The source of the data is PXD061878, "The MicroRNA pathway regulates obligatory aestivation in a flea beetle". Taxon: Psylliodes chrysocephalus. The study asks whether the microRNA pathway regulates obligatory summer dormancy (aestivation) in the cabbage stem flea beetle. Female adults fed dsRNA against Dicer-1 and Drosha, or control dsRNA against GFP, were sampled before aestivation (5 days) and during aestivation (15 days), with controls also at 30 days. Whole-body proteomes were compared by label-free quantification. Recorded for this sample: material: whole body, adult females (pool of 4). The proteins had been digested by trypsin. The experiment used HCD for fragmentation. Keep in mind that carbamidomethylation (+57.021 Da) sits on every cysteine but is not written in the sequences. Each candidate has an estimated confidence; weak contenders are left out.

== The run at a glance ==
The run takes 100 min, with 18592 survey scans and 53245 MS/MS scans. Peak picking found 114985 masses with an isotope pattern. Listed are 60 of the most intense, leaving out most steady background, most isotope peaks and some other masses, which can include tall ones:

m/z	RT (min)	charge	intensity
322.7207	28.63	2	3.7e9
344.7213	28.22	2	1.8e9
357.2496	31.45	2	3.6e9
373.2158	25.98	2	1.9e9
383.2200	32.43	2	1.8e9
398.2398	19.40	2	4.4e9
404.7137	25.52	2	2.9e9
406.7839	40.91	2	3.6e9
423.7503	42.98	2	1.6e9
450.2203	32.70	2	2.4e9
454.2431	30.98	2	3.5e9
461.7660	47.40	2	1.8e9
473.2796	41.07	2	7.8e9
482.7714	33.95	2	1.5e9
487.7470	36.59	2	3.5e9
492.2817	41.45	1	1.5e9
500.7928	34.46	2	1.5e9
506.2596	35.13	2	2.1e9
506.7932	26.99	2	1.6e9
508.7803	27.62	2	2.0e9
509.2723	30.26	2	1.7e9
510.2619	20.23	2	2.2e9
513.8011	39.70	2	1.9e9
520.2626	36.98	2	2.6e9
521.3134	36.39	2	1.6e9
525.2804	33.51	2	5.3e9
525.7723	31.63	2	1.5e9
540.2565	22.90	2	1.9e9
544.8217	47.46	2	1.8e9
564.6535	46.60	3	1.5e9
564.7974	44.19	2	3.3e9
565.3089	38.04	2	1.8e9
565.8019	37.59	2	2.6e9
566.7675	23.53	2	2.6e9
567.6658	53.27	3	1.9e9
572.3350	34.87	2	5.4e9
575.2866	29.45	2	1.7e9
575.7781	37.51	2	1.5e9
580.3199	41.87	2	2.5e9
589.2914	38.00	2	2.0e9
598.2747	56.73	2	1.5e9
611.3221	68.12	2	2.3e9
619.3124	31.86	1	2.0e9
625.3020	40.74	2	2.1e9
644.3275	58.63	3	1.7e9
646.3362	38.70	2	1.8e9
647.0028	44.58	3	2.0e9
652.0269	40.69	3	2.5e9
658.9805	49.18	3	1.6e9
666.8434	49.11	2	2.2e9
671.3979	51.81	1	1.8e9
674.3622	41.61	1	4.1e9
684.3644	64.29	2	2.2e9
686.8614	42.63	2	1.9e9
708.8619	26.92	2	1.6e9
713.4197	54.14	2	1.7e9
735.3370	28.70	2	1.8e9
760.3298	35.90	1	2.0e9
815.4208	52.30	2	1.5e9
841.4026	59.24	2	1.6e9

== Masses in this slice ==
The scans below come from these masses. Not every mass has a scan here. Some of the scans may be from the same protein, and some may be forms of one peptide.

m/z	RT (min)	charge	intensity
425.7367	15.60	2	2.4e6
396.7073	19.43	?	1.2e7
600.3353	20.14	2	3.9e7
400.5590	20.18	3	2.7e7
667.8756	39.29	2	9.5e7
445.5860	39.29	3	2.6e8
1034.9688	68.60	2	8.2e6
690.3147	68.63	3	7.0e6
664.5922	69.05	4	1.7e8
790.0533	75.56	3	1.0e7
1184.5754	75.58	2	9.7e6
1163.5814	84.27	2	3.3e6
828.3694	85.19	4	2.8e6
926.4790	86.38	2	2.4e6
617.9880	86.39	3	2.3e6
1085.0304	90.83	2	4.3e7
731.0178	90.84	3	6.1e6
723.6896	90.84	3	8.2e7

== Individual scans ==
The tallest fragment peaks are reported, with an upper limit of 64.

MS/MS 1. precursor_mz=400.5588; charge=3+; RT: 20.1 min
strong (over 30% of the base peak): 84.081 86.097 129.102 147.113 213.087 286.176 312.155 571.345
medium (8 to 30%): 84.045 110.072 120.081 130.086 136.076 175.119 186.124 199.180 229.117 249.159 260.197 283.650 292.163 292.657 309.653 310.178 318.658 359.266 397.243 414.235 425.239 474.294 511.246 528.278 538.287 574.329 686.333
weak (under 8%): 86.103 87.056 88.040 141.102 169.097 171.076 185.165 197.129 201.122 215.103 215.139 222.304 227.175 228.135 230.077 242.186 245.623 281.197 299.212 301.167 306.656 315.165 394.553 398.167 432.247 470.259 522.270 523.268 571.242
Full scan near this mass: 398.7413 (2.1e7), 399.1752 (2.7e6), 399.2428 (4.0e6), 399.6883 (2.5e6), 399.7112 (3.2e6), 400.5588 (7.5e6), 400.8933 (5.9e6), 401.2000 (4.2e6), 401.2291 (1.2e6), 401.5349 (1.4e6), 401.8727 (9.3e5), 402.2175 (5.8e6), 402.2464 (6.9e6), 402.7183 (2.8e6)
Call: GKLDNTPDVIK
Est. probability: 0.99
From: Isocitrate dehydrogenase [NADP] (PSYICH_LOCUS5210, A0A9P0CM69)
Explained peaks:
* 86.10 = imm L/I
* 129.10 = y1-18
* 571.35 = y5
* 147.11 = y1
* 312.16 = internal PDV
* 286.18 = y5^2
* 213.09 = internal PD
* 84.08 = imm K-17
* 260.20 = y2
* 130.09 = y1-17
* 186.12 = b2
* 474.29 = y4
* 528.28 = b5
* 414.24 = b4
* 359.27 = y3
* 511.25 = b5-17
* 229.12 = internal LD
* 425.24 = internal PDVI
* 281.20 = b3-18
* 394.55 = precursor-18^3
* 201.12 = internal LD-28
* 88.04 = imm D
* 315.17 = b6^2
* 242.19 = y2-18
* 169.10 = b2-17
* 306.66 = b6-17^2
* 215.10 = internal DV
* 87.06 = imm N
* 141.10 = b3-18^2
* 230.08 = internal DN
* 299.21 = b3

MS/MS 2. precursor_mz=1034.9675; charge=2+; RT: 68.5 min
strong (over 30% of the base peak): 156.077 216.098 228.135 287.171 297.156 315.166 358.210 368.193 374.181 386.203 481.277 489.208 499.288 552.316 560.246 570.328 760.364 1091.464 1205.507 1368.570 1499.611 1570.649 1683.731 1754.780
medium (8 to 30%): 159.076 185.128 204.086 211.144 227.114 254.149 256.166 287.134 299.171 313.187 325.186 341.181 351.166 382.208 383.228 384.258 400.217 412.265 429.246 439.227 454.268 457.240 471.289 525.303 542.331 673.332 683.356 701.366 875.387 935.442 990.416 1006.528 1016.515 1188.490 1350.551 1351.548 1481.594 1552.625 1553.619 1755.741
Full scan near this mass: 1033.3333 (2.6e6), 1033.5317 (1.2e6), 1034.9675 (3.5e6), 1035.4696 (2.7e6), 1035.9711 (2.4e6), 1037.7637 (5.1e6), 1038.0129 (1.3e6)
Call: SAGVALAMYNTDDSIADFAH
Est. probability: 0.99
From: Isocitrate dehydrogenase [NADP] (PSYICH_LOCUS5210, A0A9P0CM69)
Explained peaks:
* 1570.65 = y14
* 1499.61 = y13
* 368.19 = b5-18
* 1368.57 = y12
* 386.20 = b5
* 560.25 = y5
* 216.10 = b3
* 1205.51 = y11
* 156.08 = y1
* 481.28 = b6-18
* 287.17 = a4
* 315.17 = b4
* 552.32 = b7-18
* 760.36 = y7
* 570.33 = b7
* 489.21 = y4
* 1091.46 = y10
* 358.21 = a5
* 374.18 = y3
* 297.16 = b4-18
* 1683.73 = y15
* 499.29 = b6
* 1754.78 = y16
* 228.14 = internal AGV
* 875.39 = y8
* 990.42 = y9
* 227.11 = y2
* 673.33 = y6
* 299.17 = internal AGVA
* 185.13 = internal AL
* 256.17 = internal ALA
* 701.37 = b8
* 542.33 = a7
* 1188.49 = y11-17
* 1553.62 = y14-17
* 159.08 = b2
* 1351.55 = y12-17
* 683.36 = b8-18
* 1481.59 = y13-18
* 1350.55 = y12-18
* 1552.63 = y14-18

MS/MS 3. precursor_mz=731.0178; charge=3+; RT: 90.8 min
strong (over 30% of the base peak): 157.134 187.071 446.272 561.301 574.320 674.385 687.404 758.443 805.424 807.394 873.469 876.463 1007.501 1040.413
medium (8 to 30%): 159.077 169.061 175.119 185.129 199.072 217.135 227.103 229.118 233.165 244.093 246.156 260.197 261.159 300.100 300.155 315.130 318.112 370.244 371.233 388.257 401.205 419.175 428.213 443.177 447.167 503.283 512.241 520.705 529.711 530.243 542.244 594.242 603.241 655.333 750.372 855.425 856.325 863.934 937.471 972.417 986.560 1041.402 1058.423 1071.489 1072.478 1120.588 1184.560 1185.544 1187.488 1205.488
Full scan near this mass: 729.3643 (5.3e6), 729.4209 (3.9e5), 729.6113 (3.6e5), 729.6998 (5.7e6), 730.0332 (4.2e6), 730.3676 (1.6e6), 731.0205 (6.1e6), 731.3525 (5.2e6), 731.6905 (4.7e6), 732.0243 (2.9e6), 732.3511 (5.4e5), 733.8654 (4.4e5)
Call: EGMFLNTQDFLDAIADQLK with a sodium ion in place of a proton (+21.982 Da) (unlocalised)
Est. probability: 0.90
From: Isocitrate dehydrogenase [NADP] (PSYICH_LOCUS5210, A0A9P0CM69)
Explained peaks:
* 574.32 = y5
* 873.47 = y8
* 687.40 = y6
* 758.44 = y7
* 157.13 = internal AI-28
* 187.07 = b2
* 1040.41 = b9-18
* 807.39 = y14^2
* 503.28 = y4
* 863.93 = y15^2
* 937.47 = y16^2
* 1058.42 = b9
* 300.16 = internal LDA
* 185.13 = internal AI
* 447.17 = b4-18
* 318.11 = b3
* 986.56 = y9
* 1205.49 = b10
* 315.13 = internal ADQ
* 1187.49 = b10-18
* 388.26 = y3
* 260.20 = y2
* 229.12 = internal LD
* 300.10 = b3-18
* 1041.40 = b9-17
* 371.23 = y3-17
* 233.17 = internal FL-28
* 169.06 = b2-18
* 855.43 = y15-17^2
* 244.09 = internal DQ
* 750.37 = y13^2
* 370.24 = y3-18
* 159.08 = a2
* 428.21 = internal IADQ
* 261.16 = internal FL

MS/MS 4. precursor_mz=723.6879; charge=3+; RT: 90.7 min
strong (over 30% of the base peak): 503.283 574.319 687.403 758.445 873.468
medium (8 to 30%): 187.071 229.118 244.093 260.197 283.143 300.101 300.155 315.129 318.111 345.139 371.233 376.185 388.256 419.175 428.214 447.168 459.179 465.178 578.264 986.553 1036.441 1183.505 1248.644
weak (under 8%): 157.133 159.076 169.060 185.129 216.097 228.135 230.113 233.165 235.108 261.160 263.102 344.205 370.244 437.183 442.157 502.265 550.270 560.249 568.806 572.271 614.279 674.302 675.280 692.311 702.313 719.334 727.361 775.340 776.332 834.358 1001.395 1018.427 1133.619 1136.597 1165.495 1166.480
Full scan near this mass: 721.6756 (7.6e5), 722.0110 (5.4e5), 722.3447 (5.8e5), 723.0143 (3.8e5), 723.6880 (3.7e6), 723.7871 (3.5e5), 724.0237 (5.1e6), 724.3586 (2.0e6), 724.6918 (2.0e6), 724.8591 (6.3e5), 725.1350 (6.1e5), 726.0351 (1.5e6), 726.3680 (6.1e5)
Compared with scan 3, the neutral mass is about 21.99 Da lighter. Shared peaks include scan 3's y2, y3, y4, y5, y6, y7, y8 and y9. Shifted by that mass: that scan's b9 to 1036.44, b10 to 1183.51.
Call: EGMFLNTQDFLDAIADQLK
Est. probability: 0.99
From: Isocitrate dehydrogenase [NADP] (PSYICH_LOCUS5210, A0A9P0CM69)
Explained peaks:
* 574.32 = y5
* 873.47 = y8
* 687.40 = y6
* 758.45 = y7
* 503.28 = y4
* 986.55 = y9
* 1036.44 = b9
* 447.17 = b4-18
* 315.13 = internal ADQ
* 300.16 = internal LDA
* 187.07 = b2
* 388.26 = y3
* 578.26 = b5
* 318.11 = b3
* 244.09 = internal QD
* 260.20 = y2
* 300.10 = b3-18
* 428.21 = internal IADQ
* 1248.64 = y11
* 229.12 = internal LD
* 465.18 = b4
* 1183.51 = b10
* 345.14 = internal TQD
* 376.19 = internal DFL
* 775.34 = b7-18
* 233.17 = internal FL-28
* 216.10 = internal NT
* 235.11 = internal DF-28
* 1166.48 = b10-17
* 776.33 = b7-17
* 560.25 = b5-18
* 1018.43 = b9-18
* 692.31 = b6
* 1133.62 = y10
* 261.16 = internal FL
* 157.13 = internal AI-28
* 159.08 = a2
* 675.28 = b6-17
* 230.11 = internal TQ
* 370.24 = y3-18
* 550.27 = a5
* 437.18 = a4
* 263.10 = internal DF
* 185.13 = internal AI
* 1165.50 = b10-18
* 228.14 = internal LN
* 344.21 = y6^2
* 169.06 = b2-18
* 674.30 = b6-18

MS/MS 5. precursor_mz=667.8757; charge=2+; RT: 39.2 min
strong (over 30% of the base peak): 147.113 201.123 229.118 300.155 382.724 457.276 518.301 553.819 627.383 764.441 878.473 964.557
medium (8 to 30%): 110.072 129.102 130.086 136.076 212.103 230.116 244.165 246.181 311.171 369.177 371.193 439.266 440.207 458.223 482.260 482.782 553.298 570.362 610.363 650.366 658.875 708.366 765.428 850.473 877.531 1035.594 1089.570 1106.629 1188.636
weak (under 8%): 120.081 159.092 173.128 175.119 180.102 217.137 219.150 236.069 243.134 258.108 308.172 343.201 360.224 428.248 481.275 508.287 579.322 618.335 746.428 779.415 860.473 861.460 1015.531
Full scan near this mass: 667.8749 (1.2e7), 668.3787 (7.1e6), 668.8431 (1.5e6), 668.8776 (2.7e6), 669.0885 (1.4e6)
Call: DLAASIHGLPNVK
Est. probability: 0.99
From: Isocitrate dehydrogenase [NADP] (PSYICH_LOCUS5210, A0A9P0CM69)
Explained peaks:
* 201.12 = a2
* 457.28 = y4
* 229.12 = b2
* 300.16 = b3
* 764.44 = y7
* 627.38 = y6
* 553.82 = y11^2
* 147.11 = y1
* 964.56 = y9
* 878.47 = b9
* 382.72 = y7^2
* 518.30 = y10^2
* 129.10 = y1-18
* 1035.59 = y10
* 371.19 = b4
* 1106.63 = y11
* 1089.57 = b11
* 482.78 = y9^2
* 877.53 = y8
* 130.09 = y1-17
* 708.37 = b7
* 212.10 = internal PN
* 458.22 = b5
* 246.18 = y2
* 439.27 = y8^2
* 110.07 = imm H
* 311.17 = internal PNV
* 553.30 = b6-18
* 570.36 = y5
* 1188.64 = b12
* 658.88 = precursor-18^2
* 610.36 = y12^2
* 850.47 = a9
* 308.17 = internal IHG
* 360.22 = y3
* 343.20 = y3-17

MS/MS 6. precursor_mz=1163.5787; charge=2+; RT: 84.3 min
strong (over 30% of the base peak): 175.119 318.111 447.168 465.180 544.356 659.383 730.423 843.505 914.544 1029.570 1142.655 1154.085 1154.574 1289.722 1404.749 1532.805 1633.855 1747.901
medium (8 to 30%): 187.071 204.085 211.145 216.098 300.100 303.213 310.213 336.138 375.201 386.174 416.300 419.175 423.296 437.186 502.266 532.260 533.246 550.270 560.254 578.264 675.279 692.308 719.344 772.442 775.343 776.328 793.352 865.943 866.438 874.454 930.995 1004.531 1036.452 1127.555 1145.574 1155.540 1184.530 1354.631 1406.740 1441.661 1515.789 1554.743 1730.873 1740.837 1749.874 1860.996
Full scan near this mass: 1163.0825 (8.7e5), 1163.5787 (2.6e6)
Call: EGMFLNTQDFLDAIADQLKR isolated at M+1
Est. probability: 0.99
From: Isocitrate dehydrogenase [NADP] (PSYICH_LOCUS5210, A0A9P0CM69)
Explained peaks:
* 914.54 = y8
* 730.42 = y6
* 544.36 = y4
* 1154.57 = precursor-17^2
* 1404.75 = y12
* 1029.57 = y9
* 1747.90 = y15
* 318.11 = b3
* 1289.72 = y11
* 175.12 = y1
* 1633.86 = y14
* 1142.66 = y10
* 1532.81 = y13
* 1154.09 = precursor-18^2
* 447.17 = b4-18
* 659.38 = y5
* 843.51 = y7
* 465.18 = b4
* 437.19 = a4
* 1004.53 = y17^2
* 874.45 = y15^2
* 303.21 = y2
* 931.00 = y16^2
* 775.34 = b7-18
* 1730.87 = y15-17
* 560.25 = b5-18
* 187.07 = b2
* 300.10 = b3-18
* 550.27 = a5
* 776.33 = b7-17
* 578.26 = b5
* 1515.79 = y13-17
* 1861.00 = y16
* 416.30 = y3
* 675.28 = b6-17
* 336.14 = internal GMF
* 692.31 = b6
* 375.20 = internal FLN
* 866.44 = y15-17^2 isotope
* 865.94 = y15-17^2
* 793.35 = b7
* 216.10 = internal NT

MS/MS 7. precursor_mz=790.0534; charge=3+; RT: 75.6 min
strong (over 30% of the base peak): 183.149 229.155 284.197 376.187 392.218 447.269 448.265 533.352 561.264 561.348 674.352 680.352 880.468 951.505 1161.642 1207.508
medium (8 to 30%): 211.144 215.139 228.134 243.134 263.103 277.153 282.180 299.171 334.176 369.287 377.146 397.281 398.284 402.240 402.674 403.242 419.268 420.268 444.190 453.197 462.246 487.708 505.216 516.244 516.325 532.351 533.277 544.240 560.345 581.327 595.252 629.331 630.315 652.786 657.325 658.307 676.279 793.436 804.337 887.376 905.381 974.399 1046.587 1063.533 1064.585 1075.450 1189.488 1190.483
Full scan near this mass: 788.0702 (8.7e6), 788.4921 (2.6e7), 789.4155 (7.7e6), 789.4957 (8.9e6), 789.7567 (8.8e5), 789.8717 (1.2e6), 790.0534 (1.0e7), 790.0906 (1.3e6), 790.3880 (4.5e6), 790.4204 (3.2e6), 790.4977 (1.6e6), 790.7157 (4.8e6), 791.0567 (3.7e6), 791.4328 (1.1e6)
Call: [Gln->pyro-Glu]-QHQQGNQTSTNPIASIFAWTR
Est. probability: 0.99
From: Isocitrate dehydrogenase [NADP] (PSYICH_LOCUS5210, A0A9P0CM69)
Explained peaks:
* 951.51 = y8
* 680.35 = y5
* 880.47 = y7
* 1161.64 = y10
* 1207.51 = b11
* 804.34 = b7
* 453.20 = b8^2
* 905.38 = b8
* 1064.59 = y9
* 793.44 = y6
* 1046.59 = y9-18
* 676.28 = b6
* 581.33 = y10^2
* 505.22 = b4
* 652.79 = b12^2
* 462.25 = y3
* 487.71 = b9-18^2
* 1075.45 = b10-18
* 887.38 = b8-18
* 595.25 = b11-18^2
* 282.18 = internal PIA
* 1190.48 = b11-17
* 444.19 = b8-18^2
* 974.40 = b9-18
* 1189.49 = b11-18
* 402.67 = b7^2

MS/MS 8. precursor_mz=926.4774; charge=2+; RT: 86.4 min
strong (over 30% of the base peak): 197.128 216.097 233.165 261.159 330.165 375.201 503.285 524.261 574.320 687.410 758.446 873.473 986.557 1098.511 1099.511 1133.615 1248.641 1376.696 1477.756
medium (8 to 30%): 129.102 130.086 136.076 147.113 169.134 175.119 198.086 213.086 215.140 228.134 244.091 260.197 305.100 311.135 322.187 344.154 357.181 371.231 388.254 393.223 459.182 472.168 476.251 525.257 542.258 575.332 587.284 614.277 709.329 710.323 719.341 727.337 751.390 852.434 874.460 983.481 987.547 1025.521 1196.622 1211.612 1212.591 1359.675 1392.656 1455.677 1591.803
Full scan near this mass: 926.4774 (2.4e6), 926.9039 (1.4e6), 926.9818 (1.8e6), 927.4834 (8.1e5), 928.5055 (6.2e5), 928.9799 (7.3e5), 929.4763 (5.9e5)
Compared with scan 4, the neutral mass is about 317.10 Da lighter. Shared peaks include that scan's y4, y5, y6, y7, y8, y9, y10 and y11. Shifted by that mass: that scan's b5 to 261.16 (b2 here), b6 to 375.20 (b3 here), b9 to 719.34 (b6 here).
Call: FLNTQDFLDAIADQLK
Est. probability: 0.99
From: Isocitrate dehydrogenase [NADP] (PSYICH_LOCUS5210, A0A9P0CM69)
Explained peaks:
* 233.17 = a2
* 574.32 = y5
* 1248.64 = y11
* 261.16 = b2
* 873.47 = y8
* 986.56 = y9
* 1133.62 = y10
* 758.45 = y7
* 375.20 = b3
* 503.29 = y4
* 1477.76 = y13
* 1376.70 = y12
* 687.41 = y6
* 216.10 = internal NT
* 244.09 = internal QD
* 1591.80 = y14
* 129.10 = y1-18
* 147.11 = y1
* 1359.68 = y12-17
* 476.25 = b4
* 388.25 = y3
* 260.20 = y2
* 357.18 = internal DQL
* 130.09 = y1-17
* 459.18 = internal NTQD
* 198.09 = internal NT-18
* 371.23 = y3-17
* 228.13 = internal LN
* 587.28 = b5-17
* 719.34 = b6
* 344.15 = internal NTQ

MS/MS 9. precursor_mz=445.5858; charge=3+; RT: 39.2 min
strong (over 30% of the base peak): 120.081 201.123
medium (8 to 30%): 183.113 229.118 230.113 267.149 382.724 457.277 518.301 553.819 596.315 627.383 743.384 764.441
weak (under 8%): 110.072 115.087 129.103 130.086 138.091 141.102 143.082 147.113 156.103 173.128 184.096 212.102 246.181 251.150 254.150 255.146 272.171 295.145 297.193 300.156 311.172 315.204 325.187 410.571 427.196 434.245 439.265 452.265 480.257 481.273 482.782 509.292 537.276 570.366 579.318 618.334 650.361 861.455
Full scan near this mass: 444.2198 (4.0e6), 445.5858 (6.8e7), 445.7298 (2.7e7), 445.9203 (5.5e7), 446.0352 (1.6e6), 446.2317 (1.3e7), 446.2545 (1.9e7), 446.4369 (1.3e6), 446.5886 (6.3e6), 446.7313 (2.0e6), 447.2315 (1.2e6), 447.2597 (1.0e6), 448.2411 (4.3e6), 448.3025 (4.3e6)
The same neutral mass as scan 5, in a different charge state and at about the same time. Recurring here: scan 5's y5, y6, y7, y7^2, y8^2, y9^2, y10^2 and y11^2.
Call: DLAASIHGLPNVK
Est. probability: 0.99
From: Isocitrate dehydrogenase [NADP] (PSYICH_LOCUS5210, A0A9P0CM69)
Explained peaks:
* 201.12 = a2
* 553.82 = y11^2
* 382.72 = y7^2
* 229.12 = b2
* 627.38 = y6
* 457.28 = y4
* 764.44 = y7
* 518.30 = y10^2
* 230.11 = internal AAS
* 147.11 = y1
* 110.07 = imm H
* 212.10 = internal PN
* 482.78 = y9^2
* 130.09 = y1-17
* 129.10 = y1-18
* 439.27 = y8^2
* 246.18 = y2
* 115.09 = internal AA-28
* 325.19 = internal LPN
* 143.08 = internal AA
* 300.16 = b3
* 509.29 = y10-18^2
* 311.17 = internal PNV
* 251.15 = internal IH
* 570.37 = y5

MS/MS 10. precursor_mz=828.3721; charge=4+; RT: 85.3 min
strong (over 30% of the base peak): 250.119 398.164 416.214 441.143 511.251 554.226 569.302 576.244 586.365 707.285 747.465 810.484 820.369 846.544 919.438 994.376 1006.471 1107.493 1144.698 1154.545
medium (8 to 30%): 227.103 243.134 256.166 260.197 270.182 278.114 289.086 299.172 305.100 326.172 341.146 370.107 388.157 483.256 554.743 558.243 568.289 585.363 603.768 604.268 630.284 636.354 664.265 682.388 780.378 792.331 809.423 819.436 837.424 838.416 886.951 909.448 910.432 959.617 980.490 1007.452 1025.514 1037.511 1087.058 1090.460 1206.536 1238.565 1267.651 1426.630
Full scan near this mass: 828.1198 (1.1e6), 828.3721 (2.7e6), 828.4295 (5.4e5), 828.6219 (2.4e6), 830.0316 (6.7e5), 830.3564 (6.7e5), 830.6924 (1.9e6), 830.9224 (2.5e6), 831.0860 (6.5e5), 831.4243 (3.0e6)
Call: NYDGDVQSDIVAQGYGSLGMMTSVLMCPDGK isolated at M+2
Est. probability: 0.90
From: Isocitrate dehydrogenase [NADP] (PSYICH_LOCUS5210, A0A9P0CM69)
Explained peaks:
* 416.21 = y4
* 820.37 = y7
* 707.29 = y6
* 576.24 = y5
* 994.38 = b9
* 250.12 = a2
* 1006.47 = y9
* 919.44 = y8
* 1007.45 = y19-18^2
* 1206.54 = b11
* 278.11 = b2
* 664.27 = b6
* 1426.63 = y13
* 1238.57 = y11
* 558.24 = y5-18
* 299.17 = internal VAQ

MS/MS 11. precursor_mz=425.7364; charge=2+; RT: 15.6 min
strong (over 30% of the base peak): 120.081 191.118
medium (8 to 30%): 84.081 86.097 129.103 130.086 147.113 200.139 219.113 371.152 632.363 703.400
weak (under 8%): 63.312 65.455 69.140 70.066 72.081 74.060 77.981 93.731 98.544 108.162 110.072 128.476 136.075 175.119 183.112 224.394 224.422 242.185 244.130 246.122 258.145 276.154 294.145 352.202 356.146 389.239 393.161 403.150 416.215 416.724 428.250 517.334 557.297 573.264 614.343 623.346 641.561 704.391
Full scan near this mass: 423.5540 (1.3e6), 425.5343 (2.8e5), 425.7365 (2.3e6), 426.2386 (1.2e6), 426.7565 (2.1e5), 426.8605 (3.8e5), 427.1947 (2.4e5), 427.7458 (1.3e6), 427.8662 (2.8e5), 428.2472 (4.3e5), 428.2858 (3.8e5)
Call: FADKLEK
Est. probability: 0.99
From: Isocitrate dehydrogenase [NADP] (PSYICH_LOCUS5210, A0A9P0CM69)
Explained peaks:
* 120.08 = imm F
* 191.12 = a2
* 147.11 = y1
* 632.36 = y5
* 219.11 = b2
* 703.40 = y6
* 84.08 = imm K-17
* 86.10 = imm L/I
* 129.10 = y1-18
* 130.09 = y1-17
* 352.20 = y6^2
* 517.33 = y4
* 389.24 = y3
* 258.15 = y2-18
* 244.13 = internal DK
* 428.25 = internal ADKL
* 276.15 = y2
* 242.19 = internal KL

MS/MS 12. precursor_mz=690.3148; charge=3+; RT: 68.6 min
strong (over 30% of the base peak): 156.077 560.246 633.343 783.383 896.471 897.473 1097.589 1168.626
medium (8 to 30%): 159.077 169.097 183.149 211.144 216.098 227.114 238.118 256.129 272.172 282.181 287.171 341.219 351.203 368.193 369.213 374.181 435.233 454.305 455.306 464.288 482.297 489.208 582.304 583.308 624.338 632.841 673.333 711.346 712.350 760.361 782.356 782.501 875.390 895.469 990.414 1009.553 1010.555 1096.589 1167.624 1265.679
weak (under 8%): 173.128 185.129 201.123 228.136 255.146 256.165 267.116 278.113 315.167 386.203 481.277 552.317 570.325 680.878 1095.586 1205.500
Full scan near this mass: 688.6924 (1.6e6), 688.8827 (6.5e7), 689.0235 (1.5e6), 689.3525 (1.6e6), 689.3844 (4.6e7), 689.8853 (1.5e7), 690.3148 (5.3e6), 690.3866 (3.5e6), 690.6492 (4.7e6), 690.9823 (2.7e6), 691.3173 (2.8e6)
The same neutral mass as scan 2, in a different charge state and at about the same time. Recurring here: scan 2's y3, y4, y5, y6, y7, y8, y9 and y11.
Call: SAGVALAMYNTDDSIADFAH
Est. probability: 0.99
From: Isocitrate dehydrogenase [NADP] (PSYICH_LOCUS5210, A0A9P0CM69)
Explained peaks:
* 560.25 = y5
* 156.08 = y1
* 216.10 = b3
* 287.17 = a4
* 489.21 = y4
* 374.18 = y3
* 159.08 = b2
* 227.11 = y2
* 990.41 = y9
* 760.36 = y7
* 875.39 = y8
* 673.33 = y6
* 368.19 = b5-18
* 386.20 = b5
* 481.28 = b6-18
* 315.17 = b4
* 570.33 = b7
* 1205.50 = y11
* 552.32 = b7-18

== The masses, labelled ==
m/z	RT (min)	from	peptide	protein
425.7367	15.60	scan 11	FADKLEK	Isocitrate dehydrogenase [NADP] (A0A9P0CM69)
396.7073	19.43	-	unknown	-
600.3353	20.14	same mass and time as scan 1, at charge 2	GKLDNTPDVIK	Isocitrate dehydrogenase [NADP] (A0A9P0CM69)
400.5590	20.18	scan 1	GKLDNTPDVIK	Isocitrate dehydrogenase [NADP] (A0A9P0CM69)
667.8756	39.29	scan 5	DLAASIHGLPNVK	Isocitrate dehydrogenase [NADP] (A0A9P0CM69)
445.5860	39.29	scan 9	DLAASIHGLPNVK	Isocitrate dehydrogenase [NADP] (A0A9P0CM69)
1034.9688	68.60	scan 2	SAGVALAMYNTDDSIADFAH	Isocitrate dehydrogenase [NADP] (A0A9P0CM69)
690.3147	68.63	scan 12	SAGVALAMYNTDDSIADFAH	Isocitrate dehydrogenase [NADP] (A0A9P0CM69)
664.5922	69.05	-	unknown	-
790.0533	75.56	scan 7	[Gln->pyro-Glu]-QHQQGNQTSTNPIASIFAWTR	Isocitrate dehydrogenase [NADP] (A0A9P0CM69)
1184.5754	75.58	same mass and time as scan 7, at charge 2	[Gln->pyro-Glu]-QHQQGNQTSTNPIASIFAWTR	Isocitrate dehydrogenase [NADP] (A0A9P0CM69)
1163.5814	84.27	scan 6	EGMFLNTQDFLDAIADQLKR isolated at M+1	Isocitrate dehydrogenase [NADP] (A0A9P0CM69)
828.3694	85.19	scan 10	NYDGDVQSDIVAQGYGSLGMMTSVLMCPDGK isolated at M+2	Isocitrate dehydrogenase [NADP] (A0A9P0CM69)
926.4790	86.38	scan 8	FLNTQDFLDAIADQLK	Isocitrate dehydrogenase [NADP] (A0A9P0CM69)
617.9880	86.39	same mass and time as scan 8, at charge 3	FLNTQDFLDAIADQLK	Isocitrate dehydrogenase [NADP] (A0A9P0CM69)
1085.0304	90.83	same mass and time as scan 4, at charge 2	EGMFLNTQDFLDAIADQLK	Isocitrate dehydrogenase [NADP] (A0A9P0CM69)
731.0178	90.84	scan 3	EGMFLNTQDFLDAIADQLK plus a sodium ion in place of a proton (+21.982 Da), site not determined	Isocitrate dehydrogenase [NADP] (A0A9P0CM69)
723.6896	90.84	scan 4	EGMFLNTQDFLDAIADQLK	Isocitrate dehydrogenase [NADP] (A0A9P0CM69)

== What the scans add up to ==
- Scans 1, 2, 3, 4, 5, 6, 7, 8, 9, 10, 11 and 12: 9 peptides of Isocitrate dehydrogenase [NADP] (PSYICH_LOCUS5210, A0A9P0CM69). These scans cover residues 207-226, 303-333, 350-370, 376-393 and 407-439 of its 441 residues.